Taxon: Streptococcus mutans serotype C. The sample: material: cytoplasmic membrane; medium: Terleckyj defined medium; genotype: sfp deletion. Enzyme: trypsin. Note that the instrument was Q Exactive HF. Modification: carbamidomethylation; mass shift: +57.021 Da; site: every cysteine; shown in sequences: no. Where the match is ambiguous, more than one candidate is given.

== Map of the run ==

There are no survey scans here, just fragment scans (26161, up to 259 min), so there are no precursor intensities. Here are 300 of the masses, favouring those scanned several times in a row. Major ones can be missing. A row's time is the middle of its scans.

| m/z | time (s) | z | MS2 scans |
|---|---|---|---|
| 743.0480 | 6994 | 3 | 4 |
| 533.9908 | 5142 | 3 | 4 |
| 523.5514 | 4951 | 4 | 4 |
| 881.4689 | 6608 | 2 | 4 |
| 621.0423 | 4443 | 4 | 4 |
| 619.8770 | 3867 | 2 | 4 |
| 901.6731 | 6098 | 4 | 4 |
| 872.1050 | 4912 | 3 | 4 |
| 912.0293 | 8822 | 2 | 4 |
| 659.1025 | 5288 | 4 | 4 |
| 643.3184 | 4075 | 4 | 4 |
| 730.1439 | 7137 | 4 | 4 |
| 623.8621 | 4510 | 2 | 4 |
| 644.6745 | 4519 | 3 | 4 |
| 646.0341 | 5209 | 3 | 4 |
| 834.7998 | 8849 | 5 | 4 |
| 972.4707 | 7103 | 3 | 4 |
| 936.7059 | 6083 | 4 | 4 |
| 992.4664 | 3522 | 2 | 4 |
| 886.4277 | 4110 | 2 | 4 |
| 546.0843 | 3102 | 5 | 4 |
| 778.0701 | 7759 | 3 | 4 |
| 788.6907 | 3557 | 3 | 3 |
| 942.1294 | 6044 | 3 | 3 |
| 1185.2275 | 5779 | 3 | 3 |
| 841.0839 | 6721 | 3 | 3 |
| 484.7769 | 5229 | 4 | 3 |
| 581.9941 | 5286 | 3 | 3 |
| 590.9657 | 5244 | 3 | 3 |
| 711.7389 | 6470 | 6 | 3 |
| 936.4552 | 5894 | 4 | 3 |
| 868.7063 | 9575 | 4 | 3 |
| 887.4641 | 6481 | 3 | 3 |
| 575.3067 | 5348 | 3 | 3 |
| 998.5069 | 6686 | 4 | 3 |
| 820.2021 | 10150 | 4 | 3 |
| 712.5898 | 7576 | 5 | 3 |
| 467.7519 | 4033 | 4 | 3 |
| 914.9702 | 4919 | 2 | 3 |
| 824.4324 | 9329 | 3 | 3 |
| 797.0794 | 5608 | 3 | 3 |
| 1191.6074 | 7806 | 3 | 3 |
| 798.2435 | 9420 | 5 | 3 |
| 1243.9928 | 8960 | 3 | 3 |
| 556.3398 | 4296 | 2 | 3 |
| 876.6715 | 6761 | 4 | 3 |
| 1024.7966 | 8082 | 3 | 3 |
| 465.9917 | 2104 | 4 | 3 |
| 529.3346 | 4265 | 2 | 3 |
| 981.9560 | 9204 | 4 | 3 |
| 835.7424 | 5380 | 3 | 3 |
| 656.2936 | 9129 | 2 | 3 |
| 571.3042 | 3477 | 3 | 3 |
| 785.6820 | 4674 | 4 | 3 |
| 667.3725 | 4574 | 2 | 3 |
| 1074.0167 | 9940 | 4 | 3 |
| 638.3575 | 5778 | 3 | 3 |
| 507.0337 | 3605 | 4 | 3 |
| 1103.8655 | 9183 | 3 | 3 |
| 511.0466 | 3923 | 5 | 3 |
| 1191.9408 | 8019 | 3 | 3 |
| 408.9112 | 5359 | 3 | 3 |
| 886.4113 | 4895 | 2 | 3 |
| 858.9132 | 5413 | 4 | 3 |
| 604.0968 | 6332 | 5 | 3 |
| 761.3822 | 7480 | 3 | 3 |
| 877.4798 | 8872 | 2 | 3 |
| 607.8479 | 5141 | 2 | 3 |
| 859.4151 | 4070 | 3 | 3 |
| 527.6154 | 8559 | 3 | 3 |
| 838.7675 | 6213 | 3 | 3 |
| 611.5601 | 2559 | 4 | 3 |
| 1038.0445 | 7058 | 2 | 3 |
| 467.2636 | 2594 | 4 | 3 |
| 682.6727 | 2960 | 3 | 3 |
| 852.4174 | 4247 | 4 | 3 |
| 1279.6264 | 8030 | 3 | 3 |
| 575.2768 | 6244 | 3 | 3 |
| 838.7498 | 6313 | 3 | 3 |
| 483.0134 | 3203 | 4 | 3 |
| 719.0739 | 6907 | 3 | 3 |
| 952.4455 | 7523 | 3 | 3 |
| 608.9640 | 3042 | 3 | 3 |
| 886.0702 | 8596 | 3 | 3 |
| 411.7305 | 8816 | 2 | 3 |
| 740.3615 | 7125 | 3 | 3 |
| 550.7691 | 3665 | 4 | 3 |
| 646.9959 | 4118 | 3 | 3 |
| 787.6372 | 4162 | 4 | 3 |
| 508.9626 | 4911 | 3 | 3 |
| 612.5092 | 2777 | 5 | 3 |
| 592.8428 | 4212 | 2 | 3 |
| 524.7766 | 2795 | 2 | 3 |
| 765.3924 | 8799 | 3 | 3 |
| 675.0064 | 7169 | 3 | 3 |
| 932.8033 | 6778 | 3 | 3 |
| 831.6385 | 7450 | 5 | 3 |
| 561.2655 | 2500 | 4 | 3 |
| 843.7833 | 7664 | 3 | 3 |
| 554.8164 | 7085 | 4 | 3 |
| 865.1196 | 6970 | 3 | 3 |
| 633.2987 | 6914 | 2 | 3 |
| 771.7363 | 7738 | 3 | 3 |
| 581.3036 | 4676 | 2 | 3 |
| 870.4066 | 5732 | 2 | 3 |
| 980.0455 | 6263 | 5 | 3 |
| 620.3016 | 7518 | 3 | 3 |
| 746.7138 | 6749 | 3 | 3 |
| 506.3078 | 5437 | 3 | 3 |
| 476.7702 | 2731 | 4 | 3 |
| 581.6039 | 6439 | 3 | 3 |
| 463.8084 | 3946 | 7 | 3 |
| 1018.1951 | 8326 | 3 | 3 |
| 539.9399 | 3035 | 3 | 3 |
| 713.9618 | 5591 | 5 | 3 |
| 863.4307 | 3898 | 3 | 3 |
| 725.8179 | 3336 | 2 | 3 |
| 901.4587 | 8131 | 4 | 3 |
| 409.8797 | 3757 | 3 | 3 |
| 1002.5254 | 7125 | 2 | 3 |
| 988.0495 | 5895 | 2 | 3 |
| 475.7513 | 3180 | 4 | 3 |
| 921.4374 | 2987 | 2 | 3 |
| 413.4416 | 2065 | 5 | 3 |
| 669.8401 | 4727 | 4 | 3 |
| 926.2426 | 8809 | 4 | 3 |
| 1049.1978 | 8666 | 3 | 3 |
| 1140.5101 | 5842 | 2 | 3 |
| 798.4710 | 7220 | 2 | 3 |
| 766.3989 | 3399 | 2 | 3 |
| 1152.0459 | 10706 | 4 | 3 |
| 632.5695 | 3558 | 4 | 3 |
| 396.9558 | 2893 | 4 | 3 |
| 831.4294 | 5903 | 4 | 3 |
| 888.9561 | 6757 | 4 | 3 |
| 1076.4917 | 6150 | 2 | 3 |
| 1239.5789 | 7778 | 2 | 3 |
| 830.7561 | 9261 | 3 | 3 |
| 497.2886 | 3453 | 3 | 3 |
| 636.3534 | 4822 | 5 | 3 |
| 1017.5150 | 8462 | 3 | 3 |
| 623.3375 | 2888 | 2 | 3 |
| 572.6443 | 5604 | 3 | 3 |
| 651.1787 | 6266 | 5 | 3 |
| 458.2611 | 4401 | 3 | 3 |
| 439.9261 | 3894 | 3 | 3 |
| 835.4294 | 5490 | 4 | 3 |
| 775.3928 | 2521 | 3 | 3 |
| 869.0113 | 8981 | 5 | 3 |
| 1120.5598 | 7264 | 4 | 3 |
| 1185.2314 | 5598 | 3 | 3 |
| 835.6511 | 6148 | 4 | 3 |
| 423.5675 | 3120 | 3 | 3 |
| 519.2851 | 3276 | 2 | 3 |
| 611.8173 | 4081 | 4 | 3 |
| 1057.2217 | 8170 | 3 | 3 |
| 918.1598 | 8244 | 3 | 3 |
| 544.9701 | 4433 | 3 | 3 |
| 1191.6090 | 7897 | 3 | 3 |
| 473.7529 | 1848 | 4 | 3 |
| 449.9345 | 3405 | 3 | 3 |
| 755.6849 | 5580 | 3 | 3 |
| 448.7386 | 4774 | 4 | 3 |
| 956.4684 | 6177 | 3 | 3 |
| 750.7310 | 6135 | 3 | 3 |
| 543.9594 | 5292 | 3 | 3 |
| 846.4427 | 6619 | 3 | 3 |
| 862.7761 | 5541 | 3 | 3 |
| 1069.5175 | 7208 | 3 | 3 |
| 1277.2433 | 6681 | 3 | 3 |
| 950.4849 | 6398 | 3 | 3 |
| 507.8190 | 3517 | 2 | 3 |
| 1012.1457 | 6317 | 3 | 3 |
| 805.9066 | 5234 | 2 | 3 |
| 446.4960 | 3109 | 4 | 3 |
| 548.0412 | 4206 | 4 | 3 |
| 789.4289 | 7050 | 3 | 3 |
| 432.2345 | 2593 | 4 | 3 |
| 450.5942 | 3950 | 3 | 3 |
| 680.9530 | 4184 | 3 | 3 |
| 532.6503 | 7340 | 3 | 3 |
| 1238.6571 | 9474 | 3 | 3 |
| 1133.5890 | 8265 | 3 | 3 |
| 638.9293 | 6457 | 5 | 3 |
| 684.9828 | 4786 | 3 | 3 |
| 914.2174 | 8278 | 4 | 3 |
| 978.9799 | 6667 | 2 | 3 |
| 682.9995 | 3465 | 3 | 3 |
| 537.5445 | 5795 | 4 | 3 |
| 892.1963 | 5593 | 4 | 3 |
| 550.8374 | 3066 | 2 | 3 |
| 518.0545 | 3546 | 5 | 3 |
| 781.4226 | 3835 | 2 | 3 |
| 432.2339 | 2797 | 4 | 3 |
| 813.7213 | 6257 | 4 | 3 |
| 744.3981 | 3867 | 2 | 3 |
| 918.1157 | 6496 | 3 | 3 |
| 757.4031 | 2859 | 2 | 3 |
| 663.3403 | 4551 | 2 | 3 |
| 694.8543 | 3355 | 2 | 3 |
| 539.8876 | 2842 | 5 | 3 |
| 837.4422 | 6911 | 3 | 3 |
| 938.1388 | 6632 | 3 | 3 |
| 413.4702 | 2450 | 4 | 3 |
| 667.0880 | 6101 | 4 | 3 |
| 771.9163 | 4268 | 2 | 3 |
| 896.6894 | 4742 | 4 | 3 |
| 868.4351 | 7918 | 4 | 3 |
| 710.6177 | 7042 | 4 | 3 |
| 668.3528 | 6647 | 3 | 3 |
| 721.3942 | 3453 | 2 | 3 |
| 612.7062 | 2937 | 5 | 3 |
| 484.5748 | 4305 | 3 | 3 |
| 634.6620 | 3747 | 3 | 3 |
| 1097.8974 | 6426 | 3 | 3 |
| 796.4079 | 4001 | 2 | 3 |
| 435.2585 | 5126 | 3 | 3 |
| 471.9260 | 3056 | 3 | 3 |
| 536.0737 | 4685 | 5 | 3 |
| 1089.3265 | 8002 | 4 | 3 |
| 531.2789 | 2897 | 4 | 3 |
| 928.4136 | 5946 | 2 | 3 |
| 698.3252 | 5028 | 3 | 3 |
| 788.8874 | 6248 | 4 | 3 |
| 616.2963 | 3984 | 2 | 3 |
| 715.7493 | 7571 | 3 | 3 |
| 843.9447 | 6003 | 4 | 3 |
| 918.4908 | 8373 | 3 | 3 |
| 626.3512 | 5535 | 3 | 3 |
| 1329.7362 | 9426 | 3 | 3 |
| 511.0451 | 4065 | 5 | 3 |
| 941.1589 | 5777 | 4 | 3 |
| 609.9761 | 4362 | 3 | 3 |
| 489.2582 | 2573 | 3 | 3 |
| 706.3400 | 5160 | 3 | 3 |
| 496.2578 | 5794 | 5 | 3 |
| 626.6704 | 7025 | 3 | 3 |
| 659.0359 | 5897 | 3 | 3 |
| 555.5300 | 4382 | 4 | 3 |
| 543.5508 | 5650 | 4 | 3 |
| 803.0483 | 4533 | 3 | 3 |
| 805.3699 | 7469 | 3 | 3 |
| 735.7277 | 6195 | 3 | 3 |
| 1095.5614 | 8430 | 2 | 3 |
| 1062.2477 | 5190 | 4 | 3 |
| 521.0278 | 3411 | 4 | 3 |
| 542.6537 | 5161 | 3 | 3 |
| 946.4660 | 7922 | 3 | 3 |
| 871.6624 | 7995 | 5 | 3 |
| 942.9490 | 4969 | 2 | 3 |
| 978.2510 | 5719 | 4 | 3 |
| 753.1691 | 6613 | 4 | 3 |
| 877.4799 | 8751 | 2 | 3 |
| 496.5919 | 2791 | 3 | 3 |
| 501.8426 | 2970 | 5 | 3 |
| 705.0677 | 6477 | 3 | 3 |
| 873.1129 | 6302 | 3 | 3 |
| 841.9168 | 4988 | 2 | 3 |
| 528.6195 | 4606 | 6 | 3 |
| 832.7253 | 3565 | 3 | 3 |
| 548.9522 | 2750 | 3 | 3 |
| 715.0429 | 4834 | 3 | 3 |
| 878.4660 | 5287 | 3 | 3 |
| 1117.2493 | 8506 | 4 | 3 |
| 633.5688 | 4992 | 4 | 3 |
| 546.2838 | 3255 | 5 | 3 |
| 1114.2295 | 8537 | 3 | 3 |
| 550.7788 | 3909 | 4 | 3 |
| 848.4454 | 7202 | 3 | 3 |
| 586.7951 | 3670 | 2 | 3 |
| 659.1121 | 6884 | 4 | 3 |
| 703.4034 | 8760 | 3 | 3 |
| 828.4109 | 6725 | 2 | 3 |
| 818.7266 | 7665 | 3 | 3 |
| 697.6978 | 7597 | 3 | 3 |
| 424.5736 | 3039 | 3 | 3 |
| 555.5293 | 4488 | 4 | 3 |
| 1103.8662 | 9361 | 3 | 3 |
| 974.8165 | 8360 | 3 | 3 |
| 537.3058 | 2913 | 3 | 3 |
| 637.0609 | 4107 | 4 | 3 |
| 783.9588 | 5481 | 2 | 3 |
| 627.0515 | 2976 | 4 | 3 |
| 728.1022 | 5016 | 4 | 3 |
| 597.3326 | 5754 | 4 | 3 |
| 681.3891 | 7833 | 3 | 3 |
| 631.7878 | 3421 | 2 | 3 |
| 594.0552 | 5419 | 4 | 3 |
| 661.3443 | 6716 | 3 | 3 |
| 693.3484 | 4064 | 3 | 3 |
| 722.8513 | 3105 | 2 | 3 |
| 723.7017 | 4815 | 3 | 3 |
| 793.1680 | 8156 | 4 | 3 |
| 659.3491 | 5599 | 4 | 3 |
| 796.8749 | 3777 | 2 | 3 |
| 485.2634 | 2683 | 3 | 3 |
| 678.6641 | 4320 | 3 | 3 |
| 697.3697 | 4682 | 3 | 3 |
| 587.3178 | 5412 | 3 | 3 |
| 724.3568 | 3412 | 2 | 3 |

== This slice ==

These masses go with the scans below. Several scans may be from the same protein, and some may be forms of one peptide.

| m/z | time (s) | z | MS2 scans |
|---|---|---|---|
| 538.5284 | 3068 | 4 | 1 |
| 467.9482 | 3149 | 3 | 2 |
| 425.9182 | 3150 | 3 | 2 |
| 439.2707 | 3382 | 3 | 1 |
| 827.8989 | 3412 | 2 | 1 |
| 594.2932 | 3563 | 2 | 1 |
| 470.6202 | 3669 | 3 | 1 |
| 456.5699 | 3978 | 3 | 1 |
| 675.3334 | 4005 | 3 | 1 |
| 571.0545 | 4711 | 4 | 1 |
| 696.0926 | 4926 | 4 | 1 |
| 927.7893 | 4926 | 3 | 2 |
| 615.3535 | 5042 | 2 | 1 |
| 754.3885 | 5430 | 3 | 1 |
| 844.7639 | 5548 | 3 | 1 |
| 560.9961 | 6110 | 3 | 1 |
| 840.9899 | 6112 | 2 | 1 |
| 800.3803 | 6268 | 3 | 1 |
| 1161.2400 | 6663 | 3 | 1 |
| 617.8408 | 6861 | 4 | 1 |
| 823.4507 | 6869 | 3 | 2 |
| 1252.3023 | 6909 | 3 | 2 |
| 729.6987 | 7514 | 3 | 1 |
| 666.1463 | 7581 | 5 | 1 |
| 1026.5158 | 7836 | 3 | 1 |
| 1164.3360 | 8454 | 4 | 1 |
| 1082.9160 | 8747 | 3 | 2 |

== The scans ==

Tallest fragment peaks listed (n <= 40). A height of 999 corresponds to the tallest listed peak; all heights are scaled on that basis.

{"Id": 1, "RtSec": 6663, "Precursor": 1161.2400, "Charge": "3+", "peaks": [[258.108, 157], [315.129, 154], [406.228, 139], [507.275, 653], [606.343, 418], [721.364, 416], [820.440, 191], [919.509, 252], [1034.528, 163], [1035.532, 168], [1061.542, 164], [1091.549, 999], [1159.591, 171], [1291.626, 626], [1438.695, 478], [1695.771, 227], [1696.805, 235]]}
Assignments: 258.108 = int. QE; 315.129 = int. GQE; 406.228 = y4; 507.275 = y5; 606.343 = y6; 721.364 = y7; 820.440 = y8; 919.509 = y9; 1034.528 = y10; 1035.532 = y10 isotope; 1091.549 = y11; 1159.591 = b10; 1291.626 = y13; 1438.695 = y14; 1695.771 = y16
Sequences that fit:
- EFKNIEGLEVGQEITVEQFEAGDVVDVTGTTK	0.90
Source protein: Large ribosomal subunit protein uL3 (rplC, Q8DS16)

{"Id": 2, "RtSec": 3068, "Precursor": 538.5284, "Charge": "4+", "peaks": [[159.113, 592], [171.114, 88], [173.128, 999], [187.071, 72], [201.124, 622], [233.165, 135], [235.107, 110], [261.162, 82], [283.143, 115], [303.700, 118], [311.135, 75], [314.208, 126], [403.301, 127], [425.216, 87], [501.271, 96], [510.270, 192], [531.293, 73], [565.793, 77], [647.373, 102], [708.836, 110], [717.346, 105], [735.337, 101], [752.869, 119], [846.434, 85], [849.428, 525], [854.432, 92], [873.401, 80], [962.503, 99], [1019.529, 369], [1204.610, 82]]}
Assignments: 171.114 = int. VA; 173.128 = a2; 187.071 = int. AD; 201.124 = b2; 235.107 = int. FS; 314.208 = b3; 403.301 = y3; 425.216 = y7^2+; 501.271 = y9-H2O^2+; 510.270 = y9^2+; 565.793 = y10-NH3^2+; 647.373 = b6; 708.836 = y13-NH3^2+; 717.346 = y13^2+; 752.869 = y14^2+; 849.428 = y7; 962.503 = y8; 1019.529 = y9; 1204.610 = y11
Sequences that fit:
- SLIFSVADNGQGISDEDKKK	0.90
Source protein: histidine kinase (IGS65_002630, A0AAX1K4U5)

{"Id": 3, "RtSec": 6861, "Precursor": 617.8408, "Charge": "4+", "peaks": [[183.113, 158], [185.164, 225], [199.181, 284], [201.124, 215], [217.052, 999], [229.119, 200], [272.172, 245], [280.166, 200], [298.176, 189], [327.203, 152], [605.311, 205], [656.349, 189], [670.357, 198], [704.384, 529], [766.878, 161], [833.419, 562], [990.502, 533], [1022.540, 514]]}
Assignments: 199.181 = a2; 280.166 = int. LPS-H2O; 298.176 = int. LPS; 327.203 = int. PTK; 605.311 = y5; 704.384 = y6; 833.419 = y7
Sequences that fit:
- ILPSIIDPTKTDLEVEVEELSK	0.60
- anything else	0.40
Source protein: YbbR-like domain-containing protein (SMU_1427c, Q8DTC5), if the peptide is right

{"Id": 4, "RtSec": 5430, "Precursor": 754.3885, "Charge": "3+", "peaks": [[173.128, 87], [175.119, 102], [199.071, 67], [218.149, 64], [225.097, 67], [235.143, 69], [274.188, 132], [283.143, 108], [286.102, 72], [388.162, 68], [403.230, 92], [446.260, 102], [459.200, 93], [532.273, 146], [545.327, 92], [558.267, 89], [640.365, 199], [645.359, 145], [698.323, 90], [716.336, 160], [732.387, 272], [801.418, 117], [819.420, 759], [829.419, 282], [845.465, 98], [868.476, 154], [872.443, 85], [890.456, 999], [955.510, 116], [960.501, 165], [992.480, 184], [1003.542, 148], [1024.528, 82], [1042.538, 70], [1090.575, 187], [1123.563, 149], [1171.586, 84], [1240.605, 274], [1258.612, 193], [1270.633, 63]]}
Assignments: 175.119 = y1; 274.188 = y2; 403.230 = y3; 532.273 = y4; 640.365 = b6; 645.359 = y5; 732.387 = y6; 819.420 = y7; 868.476 = b8; 872.443 = y8-H2O; 890.456 = y8; 955.510 = b9; 1003.542 = y9; 1024.528 = b10-H2O; 1042.538 = b10; 1090.575 = y10; 1171.586 = b11; 1240.605 = b12-H2O; 1258.612 = b12
Sequences that fit:
- KPEATILDSSESIASSLEEVR	0.99
Source protein: histidine kinase (IGS65_002630, A0AAX1K4U5)
Likely interfering peptide: SHYAVTGLYFYDNSVVDIAK, 3+, precursor 754.71. Ions: 218.149 = y2; 225.097 = b2; 388.162 = b3; 446.260 = y4; 459.200 = b4; 545.327 = y5; 558.267 = b5; 716.336 = b7; 829.419 = b8; 960.501 = y9; 992.480 = b9; 1123.563 = y10; 1270.633 = y11

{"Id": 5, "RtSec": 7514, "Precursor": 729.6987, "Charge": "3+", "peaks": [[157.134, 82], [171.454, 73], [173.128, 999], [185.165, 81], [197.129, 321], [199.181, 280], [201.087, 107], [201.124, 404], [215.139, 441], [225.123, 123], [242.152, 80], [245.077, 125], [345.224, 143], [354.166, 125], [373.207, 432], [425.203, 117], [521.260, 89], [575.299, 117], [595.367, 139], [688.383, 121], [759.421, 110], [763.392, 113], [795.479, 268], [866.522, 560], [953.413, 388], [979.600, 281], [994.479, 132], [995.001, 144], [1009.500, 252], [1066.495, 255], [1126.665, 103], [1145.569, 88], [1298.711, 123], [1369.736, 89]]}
Assignments: 215.139 = a2; 225.123 = b2-H2O; 345.224 = y3; 354.166 = b3-H2O; 425.203 = b4-H2O; 595.367 = y5; 795.479 = y7; 866.522 = y8; 979.600 = y9; 1126.665 = y10; 1298.711 = y12; 1369.736 = y13
Sequences that fit:
- EIEAMDEAGDFLASIHIGLR	0.90
Source protein: Methionine aminopeptidase (map, A0AAX1K346)

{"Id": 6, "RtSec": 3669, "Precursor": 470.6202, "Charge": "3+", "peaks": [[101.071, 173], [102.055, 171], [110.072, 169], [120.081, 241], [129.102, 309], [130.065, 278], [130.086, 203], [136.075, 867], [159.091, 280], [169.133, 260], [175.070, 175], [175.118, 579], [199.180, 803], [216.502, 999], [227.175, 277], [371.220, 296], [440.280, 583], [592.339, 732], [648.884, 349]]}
Assignments: 102.055 = E immonium; 175.118 = y1; 199.180 = a2; 227.175 = b2; 371.220 = y6^2+; 592.339 = y10^2+; 648.884 = y11^2+
Sequences that fit:
- ILLLTDERPLAR	0.90
Source protein: Putative transcriptional regulator MtlR (mtlR, Q02425)

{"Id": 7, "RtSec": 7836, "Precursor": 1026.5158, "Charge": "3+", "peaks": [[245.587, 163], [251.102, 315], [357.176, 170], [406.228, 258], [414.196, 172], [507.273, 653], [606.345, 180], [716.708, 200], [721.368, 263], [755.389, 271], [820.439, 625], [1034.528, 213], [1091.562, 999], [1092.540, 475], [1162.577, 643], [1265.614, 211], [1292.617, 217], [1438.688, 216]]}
Relative to scan 1, the neutral mass is about 404.17 Da lighter. Shared peaks include that scan's y4, y5, y6, y7, y8, y10, y11 and y14.
Assignments: 357.176 = b3; 406.228 = y4; 414.196 = b4; 507.273 = y5; 606.345 = y6; 721.368 = y7; 755.389 = b7; 820.439 = y8; 1034.528 = y10; 1091.562 = y11; 1162.577 = y12; 1265.614 = b12-H2O; 1438.688 = y14
Sequences that fit:
- NIEGLEVGQEITVEQFEAGDVVDVTGTTK	0.90
Source protein: Large ribosomal subunit protein uL3 (rplC, Q8DS16)

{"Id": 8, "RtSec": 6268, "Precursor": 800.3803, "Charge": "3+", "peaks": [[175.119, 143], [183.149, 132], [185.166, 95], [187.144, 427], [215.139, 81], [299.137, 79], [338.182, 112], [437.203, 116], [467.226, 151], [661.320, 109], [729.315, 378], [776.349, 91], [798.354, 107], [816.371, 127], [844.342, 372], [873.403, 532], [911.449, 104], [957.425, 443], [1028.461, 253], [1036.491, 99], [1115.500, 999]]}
Assignments: 175.119 = y1; 187.144 = a2; 215.139 = b2; 338.182 = y2; 467.226 = y3; 729.315 = y5; 798.354 = b8-H2O; 816.371 = b8; 844.342 = y6; 911.449 = b9-H2O; 957.425 = y7; 1028.461 = y8; 1115.500 = y9
Sequences that fit:
- TLGSDNVEIQNISALDFDEYR	0.99
Source protein: Cyclic-di-AMP phosphodiesterase (IGS65_007480, A0AAX1K1C2)

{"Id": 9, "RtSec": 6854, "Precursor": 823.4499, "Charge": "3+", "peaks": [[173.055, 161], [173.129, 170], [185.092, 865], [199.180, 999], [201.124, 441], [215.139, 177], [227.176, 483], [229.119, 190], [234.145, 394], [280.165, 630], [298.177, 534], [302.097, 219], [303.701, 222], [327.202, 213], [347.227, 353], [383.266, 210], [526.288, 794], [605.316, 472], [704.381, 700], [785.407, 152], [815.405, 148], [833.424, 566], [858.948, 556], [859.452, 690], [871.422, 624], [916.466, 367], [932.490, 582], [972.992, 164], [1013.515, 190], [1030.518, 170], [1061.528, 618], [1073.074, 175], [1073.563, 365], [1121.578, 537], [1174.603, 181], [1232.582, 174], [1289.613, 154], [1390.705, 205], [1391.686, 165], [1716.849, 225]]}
Assignments: 173.129 = int. SI-CO; 185.092 = int. PS; 199.180 = a2; 201.124 = int. SI; 227.176 = b2; 229.119 = int. ID; 234.145 = y2; 280.165 = int. LPS-H2O; 298.177 = int. LPS; 327.202 = int. PTK; 347.227 = y3; 526.288 = int. PSIID; 605.316 = y5; 704.381 = y6; 815.405 = y7-H2O; 833.424 = y7; 858.948 = y15^2+; 859.452 = y15^2+ isotope; 916.466 = y16^2+; 932.490 = y8; 972.992 = y17^2+; 1061.528 = y9; 1073.074 = y19^2+; 1121.578 = y20^2+; 1174.603 = y10; 1390.705 = y12
Sequences that fit:
- ILPSIIDPTKTDLEVEVEELSK	0.99
Source protein: YbbR-like domain-containing protein (SMU_1427c, Q8DTC5)

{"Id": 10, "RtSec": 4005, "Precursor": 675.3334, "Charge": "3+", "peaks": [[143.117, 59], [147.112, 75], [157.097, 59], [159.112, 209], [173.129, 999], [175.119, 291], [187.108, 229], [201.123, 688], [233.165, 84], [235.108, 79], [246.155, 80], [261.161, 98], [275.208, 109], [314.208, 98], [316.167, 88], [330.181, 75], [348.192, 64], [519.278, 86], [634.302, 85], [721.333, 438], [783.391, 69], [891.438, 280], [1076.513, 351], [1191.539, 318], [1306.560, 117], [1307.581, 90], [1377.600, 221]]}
Assignments: 147.112 = y1; 173.129 = a2; 187.108 = y3-NH3^2+; 201.123 = b2; 233.165 = int. IF-CO; 235.108 = int. FS; 261.161 = int. IF; 275.208 = y2; 314.208 = b3; 330.181 = int. IFS-H2O; 348.192 = int. IFS; 519.278 = y4; 634.302 = y5; 721.333 = y6; 891.438 = y8; 1076.513 = y10; 1191.539 = y11; 1306.560 = y12; 1377.600 = y13
Sequences that fit:
- SLIFSVADN[Deamidated]GQGISDEDKK	0.95
Source protein: histidine kinase (IGS65_002630, A0AAX1K4U5)

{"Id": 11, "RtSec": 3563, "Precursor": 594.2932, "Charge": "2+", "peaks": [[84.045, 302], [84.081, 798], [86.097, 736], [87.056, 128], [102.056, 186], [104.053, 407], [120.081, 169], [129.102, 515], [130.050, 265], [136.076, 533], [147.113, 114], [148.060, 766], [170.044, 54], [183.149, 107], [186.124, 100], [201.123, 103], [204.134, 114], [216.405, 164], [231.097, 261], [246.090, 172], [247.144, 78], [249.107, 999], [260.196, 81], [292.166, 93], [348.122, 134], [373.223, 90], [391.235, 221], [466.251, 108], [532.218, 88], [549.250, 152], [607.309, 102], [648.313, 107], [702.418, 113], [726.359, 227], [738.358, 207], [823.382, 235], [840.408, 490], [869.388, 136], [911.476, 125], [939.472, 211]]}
Assignments: 84.045 = E-H2O immonium; 84.081 = K-NH3 immonium; 87.056 = N immonium; 102.056 = E immonium; 104.053 = M immonium; 120.081 = F immonium; 130.050 = y1-H2O; 136.076 = Y immonium; 148.060 = y1; 201.123 = int. VT; 231.097 = y2-H2O; 246.090 = int. MN; 249.107 = y2; 292.166 = b2; 373.223 = b3-H2O; 391.235 = b3; 726.359 = b6; 823.382 = b7-NH3; 840.408 = b7; 911.476 = a8; 939.472 = b8
Sequences that fit:
- KYVGFMNVTE	0.99
Source protein: Protein translocase subunit SecY (secY, A0AAX1K0Z6)

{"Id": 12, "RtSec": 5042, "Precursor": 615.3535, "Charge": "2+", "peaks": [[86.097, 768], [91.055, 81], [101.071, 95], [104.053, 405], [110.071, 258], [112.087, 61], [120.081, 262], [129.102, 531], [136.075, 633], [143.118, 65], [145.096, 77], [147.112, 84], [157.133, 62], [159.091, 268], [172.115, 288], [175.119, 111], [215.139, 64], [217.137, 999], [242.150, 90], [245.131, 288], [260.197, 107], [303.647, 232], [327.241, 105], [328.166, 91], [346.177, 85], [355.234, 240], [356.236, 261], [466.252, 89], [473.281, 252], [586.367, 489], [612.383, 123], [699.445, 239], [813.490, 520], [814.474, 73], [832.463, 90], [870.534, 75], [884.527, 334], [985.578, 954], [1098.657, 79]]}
Assignments: 86.097 = L/I immonium; 104.053 = M immonium; 112.087 = R-NH3 immonium; 175.119 = y1; 215.139 = int. LT; 217.137 = a2; 245.131 = b2; 328.166 = b3-H2O; 346.177 = b3; 473.281 = y4; 586.367 = y5; 699.445 = y6; 813.490 = y7; 884.527 = y8; 985.578 = y9; 1098.657 = y10
Sequences that fit:
- MLTANLLNLAR	0.99
Source protein: histidine kinase (IGS65_002630, A0AAX1K4U5)

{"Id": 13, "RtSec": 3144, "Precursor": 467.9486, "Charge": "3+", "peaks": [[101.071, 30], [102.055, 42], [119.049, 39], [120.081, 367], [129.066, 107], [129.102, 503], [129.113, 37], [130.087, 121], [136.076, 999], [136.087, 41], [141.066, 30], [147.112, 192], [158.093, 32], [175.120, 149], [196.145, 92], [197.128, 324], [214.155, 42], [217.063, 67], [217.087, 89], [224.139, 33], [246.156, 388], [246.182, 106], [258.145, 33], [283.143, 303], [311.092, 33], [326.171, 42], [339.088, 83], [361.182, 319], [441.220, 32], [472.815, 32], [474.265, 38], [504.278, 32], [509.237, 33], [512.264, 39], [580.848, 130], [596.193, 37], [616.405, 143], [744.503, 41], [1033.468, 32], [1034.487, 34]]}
Assignments: 101.071 = a1; 129.102 = y1-H2O; 130.087 = y1-NH3; 147.112 = y1; 214.155 = a2; 224.139 = b2-H2O; 246.182 = y2; 326.171 = b3-NH3; 472.815 = y9^2+; 580.848 = y11^2+; 616.405 = y6; 744.503 = y7
Sequences that fit:
- QITDSLKGSIIVK	0.99
Source protein: histidine kinase (IGS65_002630, A0AAX1K4U5)

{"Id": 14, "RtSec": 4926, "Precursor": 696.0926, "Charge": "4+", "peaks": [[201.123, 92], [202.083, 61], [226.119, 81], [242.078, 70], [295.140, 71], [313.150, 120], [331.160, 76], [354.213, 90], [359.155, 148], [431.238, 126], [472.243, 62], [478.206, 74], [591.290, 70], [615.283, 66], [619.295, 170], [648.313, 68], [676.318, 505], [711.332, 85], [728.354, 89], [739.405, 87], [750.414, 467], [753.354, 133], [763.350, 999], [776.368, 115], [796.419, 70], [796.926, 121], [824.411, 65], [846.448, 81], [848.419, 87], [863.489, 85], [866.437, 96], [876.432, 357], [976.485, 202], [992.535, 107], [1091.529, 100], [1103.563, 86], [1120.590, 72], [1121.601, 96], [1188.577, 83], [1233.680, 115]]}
Assignments: 201.123 = int. LS; 202.083 = int. NS; 295.140 = int. PSQ-H2O; 313.150 = int. PSQ; 431.238 = y3; 619.295 = y5; 676.318 = y6; 711.332 = b7-NH3; 728.354 = b7; 763.350 = y7; 824.411 = b8-NH3; 876.432 = y8; 1091.529 = y10; 1188.577 = y11
Sequences that fit:
- ALDNSNLLAFKDQYPSQLSGGMQQR	0.90
Source protein: Quaternary amine transport ATP-binding protein (IGS65_002935, A0AAX1K3U8)

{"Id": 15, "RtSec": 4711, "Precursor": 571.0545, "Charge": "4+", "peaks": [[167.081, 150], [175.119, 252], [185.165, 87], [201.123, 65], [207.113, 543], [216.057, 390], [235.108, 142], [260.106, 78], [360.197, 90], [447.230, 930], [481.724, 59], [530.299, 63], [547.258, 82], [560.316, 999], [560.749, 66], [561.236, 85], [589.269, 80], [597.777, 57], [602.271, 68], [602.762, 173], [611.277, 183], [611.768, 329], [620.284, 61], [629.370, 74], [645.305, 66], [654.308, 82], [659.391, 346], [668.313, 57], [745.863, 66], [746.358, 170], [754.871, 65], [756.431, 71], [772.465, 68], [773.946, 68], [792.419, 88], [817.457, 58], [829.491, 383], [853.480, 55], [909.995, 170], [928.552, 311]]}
Assignments: 175.119 = y1; 207.113 = a2; 235.108 = b2; 530.299 = y4; 629.370 = y5; 773.946 = y13^2+; 817.457 = y14^2+; 909.995 = y16^2+
Sequences that fit:
- SFVENASHELRTPLAVLQNR	0.90
Source protein: histidine kinase (IGS65_002630, A0AAX1K4U5)
Likely interfering peptide: QMIAYHEAGHTIVGLVLSNAR, 4+, precursor 570.80. Ions: 260.106 = b2; 360.197 = y3; 447.230 = y4; 560.316 = y5; 772.465 = y7; 829.491 = y8; 928.552 = y9

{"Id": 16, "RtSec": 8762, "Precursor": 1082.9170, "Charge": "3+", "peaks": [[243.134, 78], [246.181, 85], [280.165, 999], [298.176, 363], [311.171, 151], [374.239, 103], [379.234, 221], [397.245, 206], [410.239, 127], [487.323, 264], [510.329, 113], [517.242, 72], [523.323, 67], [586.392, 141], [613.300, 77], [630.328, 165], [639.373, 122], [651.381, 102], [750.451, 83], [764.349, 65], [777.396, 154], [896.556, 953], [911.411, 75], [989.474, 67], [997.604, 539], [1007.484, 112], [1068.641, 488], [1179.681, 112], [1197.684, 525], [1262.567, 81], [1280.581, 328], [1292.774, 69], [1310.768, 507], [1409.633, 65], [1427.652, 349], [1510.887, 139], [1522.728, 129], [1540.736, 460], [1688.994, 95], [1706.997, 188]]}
Assignments: 243.134 = int. IE; 246.181 = y2; 280.165 = int. PVT-H2O; 298.176 = int. PVT; 311.171 = int. PNV; 374.239 = y3; 397.245 = int. PVTV; 410.239 = int. PNVV; 487.323 = y4; 510.329 = int. PVTVI; 517.242 = b5; 523.323 = int. PNVVL; 586.392 = y5; 613.300 = b6-NH3; 630.328 = b6; 639.373 = int. PVTVIE; 651.381 = int. PNVVLQ; 777.396 = b7; 896.556 = y8; 989.474 = b9-H2O; 997.604 = y9; 1007.484 = b9; 1068.641 = y10; 1179.681 = y11-H2O; 1197.684 = y11; 1262.567 = b12-H2O; 1280.581 = b12; 1310.768 = y12; 1409.633 = b13-H2O; 1427.652 = b13; 1510.887 = y14; 1522.728 = b14-H2O; 1540.736 = b14; 1688.994 = y16-H2O; 1706.997 = y16
Sequences that fit:
- VGMTQIFTESGEFIPVTVIEATPNVVLQVK	0.99
Source protein: Large ribosomal subunit protein uL3 (rplC, Q8DS16)

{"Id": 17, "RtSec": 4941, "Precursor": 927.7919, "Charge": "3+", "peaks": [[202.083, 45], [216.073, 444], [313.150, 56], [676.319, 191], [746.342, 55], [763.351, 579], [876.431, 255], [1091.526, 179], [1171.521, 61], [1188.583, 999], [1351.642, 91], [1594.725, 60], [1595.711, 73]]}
The same neutral mass as scan 14, in a different charge state and at about the same time. Shared peaks include scan 14's y6, y7, y8, y10 and y11.
Assignments: 202.083 = int. NS; 313.150 = int. PSQ; 676.319 = y6; 763.351 = y7; 876.431 = y8; 1091.526 = y10; 1188.583 = y11; 1351.642 = y12; 1594.725 = y14
Sequences that fit:
- ALDNSNLLAFKDQYPSQLSGGMQQR	0.90
Source protein: Quaternary amine transport ATP-binding protein (IGS65_002935, A0AAX1K3U8)

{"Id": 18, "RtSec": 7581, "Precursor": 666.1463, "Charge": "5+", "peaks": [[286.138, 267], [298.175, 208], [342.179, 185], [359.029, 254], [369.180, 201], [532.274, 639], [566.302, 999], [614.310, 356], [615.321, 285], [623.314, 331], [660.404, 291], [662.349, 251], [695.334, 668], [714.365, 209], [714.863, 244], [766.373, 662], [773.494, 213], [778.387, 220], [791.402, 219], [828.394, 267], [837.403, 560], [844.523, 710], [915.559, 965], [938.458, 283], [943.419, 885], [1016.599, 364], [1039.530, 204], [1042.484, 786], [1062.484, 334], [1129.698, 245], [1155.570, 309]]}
Assignments: 286.138 = int. GID; 566.302 = y5; 614.310 = b12-H2O^2+; 623.314 = b12^2+; 714.365 = b14-H2O^2+; 714.863 = b14-H2O^2+ isotope; 766.373 = b7; 778.387 = b16-H2O^2+; 828.394 = y7; 943.419 = y8; 1042.484 = y9; 1155.570 = y10
Sequences that fit:
- EIHDTLGHALTGISAGIDAVTVLVDFDPNHAK	0.60
- anything else	0.40
Source protein: histidine kinase (IGS65_008815, A0AAX1K2K1), if the peptide is right

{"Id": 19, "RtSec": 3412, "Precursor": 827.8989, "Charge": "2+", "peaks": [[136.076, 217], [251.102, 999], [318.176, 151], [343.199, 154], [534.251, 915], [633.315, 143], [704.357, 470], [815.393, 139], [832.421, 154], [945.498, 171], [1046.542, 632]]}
Assignments: 136.076 = Y immonium; 251.102 = a2; 318.176 = y3; 343.199 = int. TLQ; 534.251 = y5; 633.315 = y6; 704.357 = y7; 815.393 = y8-NH3; 832.421 = y8; 945.498 = y9; 1046.542 = y10
Sequences that fit:
- DYSGSVTLQAVSENGK	0.90
Source protein: YbbR-like domain-containing protein (SMU_1427c, Q8DTC5)

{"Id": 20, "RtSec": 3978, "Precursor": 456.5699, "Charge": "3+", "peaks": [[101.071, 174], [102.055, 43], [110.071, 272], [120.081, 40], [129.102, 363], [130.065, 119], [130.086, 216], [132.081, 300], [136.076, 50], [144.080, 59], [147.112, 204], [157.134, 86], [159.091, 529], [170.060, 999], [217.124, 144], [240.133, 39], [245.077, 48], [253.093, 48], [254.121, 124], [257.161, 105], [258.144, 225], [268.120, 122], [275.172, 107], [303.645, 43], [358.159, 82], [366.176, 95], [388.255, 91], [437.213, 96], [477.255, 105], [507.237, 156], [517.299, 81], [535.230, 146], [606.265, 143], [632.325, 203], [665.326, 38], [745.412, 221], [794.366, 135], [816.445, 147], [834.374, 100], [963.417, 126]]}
Assignments: 101.071 = Q immonium; 102.055 = E immonium; 110.071 = H immonium; 129.102 = y1-H2O; 130.086 = y1-NH3; 147.112 = y1; 159.091 = W immonium; 257.161 = y2-H2O; 258.144 = y2-NH3; 275.172 = y2; 358.159 = int. LDE; 366.176 = int. LDH; 388.255 = y3; 437.213 = int. LDHA; 477.255 = y8^2+; 517.299 = y4; 632.325 = y5; 745.412 = y6; 816.445 = y7
Sequences that fit:
- WLDHALDELQK	0.99
Source protein: Alpha/beta hydrolase (IGS65_008585, A0AAX1K294)

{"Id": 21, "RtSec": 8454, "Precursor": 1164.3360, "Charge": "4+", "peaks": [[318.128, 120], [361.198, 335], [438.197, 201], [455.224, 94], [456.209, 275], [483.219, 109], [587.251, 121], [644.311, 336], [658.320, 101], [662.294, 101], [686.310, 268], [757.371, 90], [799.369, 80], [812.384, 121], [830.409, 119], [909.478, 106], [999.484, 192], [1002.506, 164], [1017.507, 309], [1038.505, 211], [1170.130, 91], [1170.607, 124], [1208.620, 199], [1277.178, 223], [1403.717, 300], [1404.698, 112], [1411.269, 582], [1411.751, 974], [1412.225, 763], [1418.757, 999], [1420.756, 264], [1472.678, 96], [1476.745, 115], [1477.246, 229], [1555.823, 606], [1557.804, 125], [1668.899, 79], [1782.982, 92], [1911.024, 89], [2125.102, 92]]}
Assignments: none
Sequences that fit: not identified

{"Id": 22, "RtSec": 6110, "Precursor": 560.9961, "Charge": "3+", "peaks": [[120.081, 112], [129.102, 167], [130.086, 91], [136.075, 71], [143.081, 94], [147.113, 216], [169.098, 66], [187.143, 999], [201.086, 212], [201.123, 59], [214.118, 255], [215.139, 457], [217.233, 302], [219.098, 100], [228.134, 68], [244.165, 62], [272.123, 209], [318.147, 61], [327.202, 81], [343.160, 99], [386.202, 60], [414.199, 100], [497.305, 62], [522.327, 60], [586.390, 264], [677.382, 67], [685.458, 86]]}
Assignments: 129.102 = y1-H2O; 130.086 = y1-NH3; 147.113 = y1; 187.143 = y3^2+; 214.118 = int. VN; 215.139 = b2; 228.134 = int. QV; 244.165 = y4^2+; 327.202 = int. QVV; 522.327 = b5; 586.390 = y5; 677.382 = y12^2+; 685.458 = y6
Sequences that fit:
- TILPPMTNQVVNLIK	0.99
Source protein: Amino acid ABC transporter permease (IGS65_001105, A0AAX1K3L1)

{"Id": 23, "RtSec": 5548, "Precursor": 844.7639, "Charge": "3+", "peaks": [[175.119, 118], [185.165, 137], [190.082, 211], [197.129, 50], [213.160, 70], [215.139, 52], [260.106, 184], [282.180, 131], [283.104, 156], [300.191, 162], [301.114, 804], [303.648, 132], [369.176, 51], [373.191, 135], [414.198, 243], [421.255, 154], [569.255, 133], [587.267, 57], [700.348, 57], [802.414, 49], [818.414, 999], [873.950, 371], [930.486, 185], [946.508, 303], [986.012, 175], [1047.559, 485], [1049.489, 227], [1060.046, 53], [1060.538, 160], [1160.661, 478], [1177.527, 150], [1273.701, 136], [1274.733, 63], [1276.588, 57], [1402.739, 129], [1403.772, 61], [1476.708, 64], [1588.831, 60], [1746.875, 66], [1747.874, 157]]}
Assignments: 175.119 = y1; 197.129 = int. LT-H2O; 215.139 = int. LT; 260.106 = int. MQ; 283.104 = b3-H2O; 301.114 = b3; 373.191 = int. QIM; 414.198 = b4; 421.255 = y3; 818.414 = y7; 873.950 = y16^2+; 930.486 = y17^2+; 946.508 = y8; 986.012 = y18-NH3^2+; 1047.559 = y9; 1060.046 = y19^2+; 1588.831 = y14
Sequences that fit:
- DGQIMQIGTGEEILTKPANDFVR	0.99
Source protein: Quaternary amine transport ATP-binding protein (IGS65_002935, A0AAX1K3U8)

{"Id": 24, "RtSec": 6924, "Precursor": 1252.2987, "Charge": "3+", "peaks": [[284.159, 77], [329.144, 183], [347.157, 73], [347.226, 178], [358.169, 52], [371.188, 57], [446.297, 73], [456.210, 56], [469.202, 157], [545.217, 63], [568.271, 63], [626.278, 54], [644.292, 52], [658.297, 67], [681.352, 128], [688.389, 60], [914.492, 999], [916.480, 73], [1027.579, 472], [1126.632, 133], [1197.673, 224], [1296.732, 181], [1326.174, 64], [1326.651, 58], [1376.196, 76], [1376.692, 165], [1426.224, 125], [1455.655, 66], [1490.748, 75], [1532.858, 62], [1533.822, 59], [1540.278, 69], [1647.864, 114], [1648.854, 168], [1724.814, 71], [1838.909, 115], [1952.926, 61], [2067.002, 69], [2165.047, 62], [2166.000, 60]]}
Assignments: 284.159 = b3-H2O; 347.157 = int. STSA; 347.226 = y3; 371.188 = b4-H2O; 446.297 = y4; 469.202 = int. PENQ; 568.271 = int. PENQV; 658.297 = b7-H2O; 681.352 = int. PENQVL; 688.389 = y6; 914.492 = y8; 1027.579 = y9; 1126.632 = y10; 1197.673 = y11; 1296.732 = y12; 1326.174 = y24^2+; 1376.692 = y25^2+; 1426.224 = y26^2+; 1490.748 = y27^2+; 1532.858 = y14; 1540.278 = y28^2+; 1647.864 = y15; 1648.854 = y15 isotope
Sequences that fit:
- ISTSASEVEVTSDESTIEQ[Deamidated]IDHVVAVLPENQVLSK	0.70
- anything else	0.30
Source protein: YbbR-like domain-containing protein (SMU_1427c, Q8DTC5), if the peptide is right

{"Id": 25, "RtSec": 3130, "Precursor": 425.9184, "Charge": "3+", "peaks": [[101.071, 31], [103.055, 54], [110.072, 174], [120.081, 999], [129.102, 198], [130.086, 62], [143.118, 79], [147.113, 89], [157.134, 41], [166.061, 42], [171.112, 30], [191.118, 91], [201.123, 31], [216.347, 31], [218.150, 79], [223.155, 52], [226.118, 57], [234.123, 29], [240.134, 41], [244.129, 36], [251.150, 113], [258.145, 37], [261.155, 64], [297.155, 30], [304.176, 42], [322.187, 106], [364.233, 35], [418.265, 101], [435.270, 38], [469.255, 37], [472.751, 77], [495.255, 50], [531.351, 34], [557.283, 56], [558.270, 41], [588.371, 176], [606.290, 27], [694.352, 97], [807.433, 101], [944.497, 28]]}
Assignments: 101.071 = a1; 120.081 = b2-H2O^2+; 129.102 = y1-H2O; 130.086 = y1-NH3; 143.118 = int. GL-CO; 147.113 = y1; 171.112 = int. GL; 201.123 = y2-NH3; 218.150 = y2; 240.134 = b2-NH3; 258.145 = int. GLS; 297.155 = b3-NH3; 418.265 = y4; 531.351 = y5; 557.283 = b6-H2O; 558.270 = b6-NH3; 588.371 = y6
Sequences that fit:
- QKGGFGLGLSLAK	0.90
Source protein: histidine kinase (IGS65_002630, A0AAX1K4U5)
Likely interfering peptide: FAIHLAQSFNK, 3+, precursor 425.90. Ions: 261.155 = y2; 469.255 = b4; 495.255 = y4; 694.352 = y6; 807.433 = y7; 944.497 = y8

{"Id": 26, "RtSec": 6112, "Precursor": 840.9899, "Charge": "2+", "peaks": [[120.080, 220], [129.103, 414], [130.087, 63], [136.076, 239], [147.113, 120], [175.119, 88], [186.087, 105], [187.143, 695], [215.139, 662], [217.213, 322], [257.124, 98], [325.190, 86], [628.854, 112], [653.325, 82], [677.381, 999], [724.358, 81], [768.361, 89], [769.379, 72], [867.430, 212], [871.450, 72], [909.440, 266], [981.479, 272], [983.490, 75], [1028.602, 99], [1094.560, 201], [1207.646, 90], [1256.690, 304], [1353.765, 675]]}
The same neutral mass as scan 22, in a different charge state and at about the same time. Shared peaks include scan 22's b2, y1 and y12^2+.
Assignments: 129.103 = y1-H2O; 130.087 = y1-NH3; 147.113 = y1; 187.143 = a2; 215.139 = b2; 628.854 = y11^2+; 677.381 = y12^2+; 1028.602 = y9; 1256.690 = y11; 1353.765 = y12
Sequences that fit:
- TILPPMTNQVVNLIK	0.90
Source protein: Amino acid ABC transporter permease (IGS65_001105, A0AAX1K3L1)

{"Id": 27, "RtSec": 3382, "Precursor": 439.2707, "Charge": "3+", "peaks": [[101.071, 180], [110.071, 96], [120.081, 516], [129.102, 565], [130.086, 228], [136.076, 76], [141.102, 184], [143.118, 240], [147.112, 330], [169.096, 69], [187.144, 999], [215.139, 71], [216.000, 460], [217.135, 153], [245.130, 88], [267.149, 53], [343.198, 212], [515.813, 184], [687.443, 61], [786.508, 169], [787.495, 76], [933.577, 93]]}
Assignments: 120.081 = F immonium; 129.102 = y1-H2O; 130.086 = y1-NH3; 141.102 = int. AP-CO; 147.112 = y1; 169.096 = int. AP; 187.144 = a2; 215.139 = b2; 217.135 = int. PF-CO; 245.130 = int. PF; 343.198 = int. VDK; 515.813 = y9^2+; 687.443 = y6; 786.508 = y7; 933.577 = y8
Sequences that fit:
- TIAPFVDKVVVK	0.99
Source protein: Putative transcriptional regulator MtlR (mtlR, Q02425)

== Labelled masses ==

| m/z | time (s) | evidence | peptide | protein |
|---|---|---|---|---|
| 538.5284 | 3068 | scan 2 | SLIFSVADNGQGISDEDKKK | histidine kinase (A0AAX1K4U5) |
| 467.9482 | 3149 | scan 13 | QITDSLKGSIIVK | histidine kinase (A0AAX1K4U5) |
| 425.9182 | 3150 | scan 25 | QKGGFGLGLSLAK | histidine kinase (A0AAX1K4U5) |
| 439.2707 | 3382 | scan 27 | TIAPFVDKVVVK | mtlR |
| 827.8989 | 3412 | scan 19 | DYSGSVTLQAVSENGK | YbbR-like domain-containing protein (Q8DTC5) |
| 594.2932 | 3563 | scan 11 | KYVGFMNVTE | secY |
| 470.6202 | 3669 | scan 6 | ILLLTDERPLAR | mtlR |
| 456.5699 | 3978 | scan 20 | WLDHALDELQK | Alpha/beta hydrolase (A0AAX1K294) |
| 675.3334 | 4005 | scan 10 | SLIFSVADN[Deamidated]GQGISDEDKK | histidine kinase (A0AAX1K4U5) |
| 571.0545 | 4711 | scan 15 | SFVENASHELRTPLAVLQNR | histidine kinase (A0AAX1K4U5) |
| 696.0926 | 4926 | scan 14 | ALDNSNLLAFKDQYPSQLSGGMQQR | Quaternary amine transport ATP-binding protein (A0AAX1K3U8) |
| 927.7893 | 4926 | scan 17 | ALDNSNLLAFKDQYPSQLSGGMQQR | Quaternary amine transport ATP-binding protein (A0AAX1K3U8) |
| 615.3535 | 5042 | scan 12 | MLTANLLNLAR | histidine kinase (A0AAX1K4U5) |
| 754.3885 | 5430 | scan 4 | KPEATILDSSESIASSLEEVR | histidine kinase (A0AAX1K4U5) |
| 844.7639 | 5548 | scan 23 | DGQIMQIGTGEEILTKPANDFVR | Quaternary amine transport ATP-binding protein (A0AAX1K3U8) |
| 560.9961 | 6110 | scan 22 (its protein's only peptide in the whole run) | TILPPMTNQVVNLIK | Amino acid ABC transporter permease (A0AAX1K3L1) (rests on one peptide) |
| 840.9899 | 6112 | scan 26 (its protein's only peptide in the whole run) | TILPPMTNQVVNLIK | Amino acid ABC transporter permease (A0AAX1K3L1) (rests on one peptide) |
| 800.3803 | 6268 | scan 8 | TLGSDNVEIQNISALDFDEYR | Cyclic-di-AMP phosphodiesterase (A0AAX1K1C2) |
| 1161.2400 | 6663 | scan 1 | EFKNIEGLEVGQEITVEQFEAGDVVDVTGTTK | rplC |
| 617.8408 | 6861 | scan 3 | ILPSIIDPTKTDLEVEVEELSK (uncertain) | YbbR-like domain-containing protein (Q8DTC5), if the peptide is right |
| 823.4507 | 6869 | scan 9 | ILPSIIDPTKTDLEVEVEELSK | YbbR-like domain-containing protein (Q8DTC5) |
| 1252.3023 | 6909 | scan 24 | ISTSASEVEVTSDESTIEQ[Deamidated]IDHVVAVLPENQVLSK (uncertain) | YbbR-like domain-containing protein (Q8DTC5), if the peptide is right |
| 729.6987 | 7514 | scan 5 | EIEAMDEAGDFLASIHIGLR | map |
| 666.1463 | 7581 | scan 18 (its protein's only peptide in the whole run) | EIHDTLGHALTGISAGIDAVTVLVDFDPNHAK (uncertain) | histidine kinase (A0AAX1K2K1), if the peptide is right (rests on one peptide) |
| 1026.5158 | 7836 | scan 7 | NIEGLEVGQEITVEQFEAGDVVDVTGTTK | rplC |
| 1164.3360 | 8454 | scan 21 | unknown | - |
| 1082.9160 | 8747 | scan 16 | VGMTQIFTESGEFIPVTVIEATPNVVLQVK | rplC |

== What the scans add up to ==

- Scans 1, 7 and 16: 3 peptides of Large ribosomal subunit protein uL3 (rplC, Q8DS16). These scans cover residues 10-39 and 82-113 of its 208 residues.
- Scans 2, 4, 10, 12, 13, 15 and 25: 7 peptides of histidine kinase (IGS65_002630, A0AAX1K4U5). These scans cover residues 216-235, 242-262, 266-276, 359-378 and 393-418 of its 435 residues.
- Scans 6 and 27: 2 peptides of Putative transcriptional regulator MtlR (mtlR, Q02425). These scans cover residues 387-398 and 407-418 of its 650 residues.
- Scans 9 and 19: 2 peptides of YbbR-like domain-containing protein (SMU_1427c, Q8DTC5). These scans cover residues 198-235 of its 318 residues. Scans 3 and 24 may belong here too.
- Scans 14, 17 and 23: 2 peptides of Quaternary amine transport ATP-binding protein (IGS65_002935, A0AAX1K3U8). These scans cover residues 147-171 and 239-261 of its 402 residues.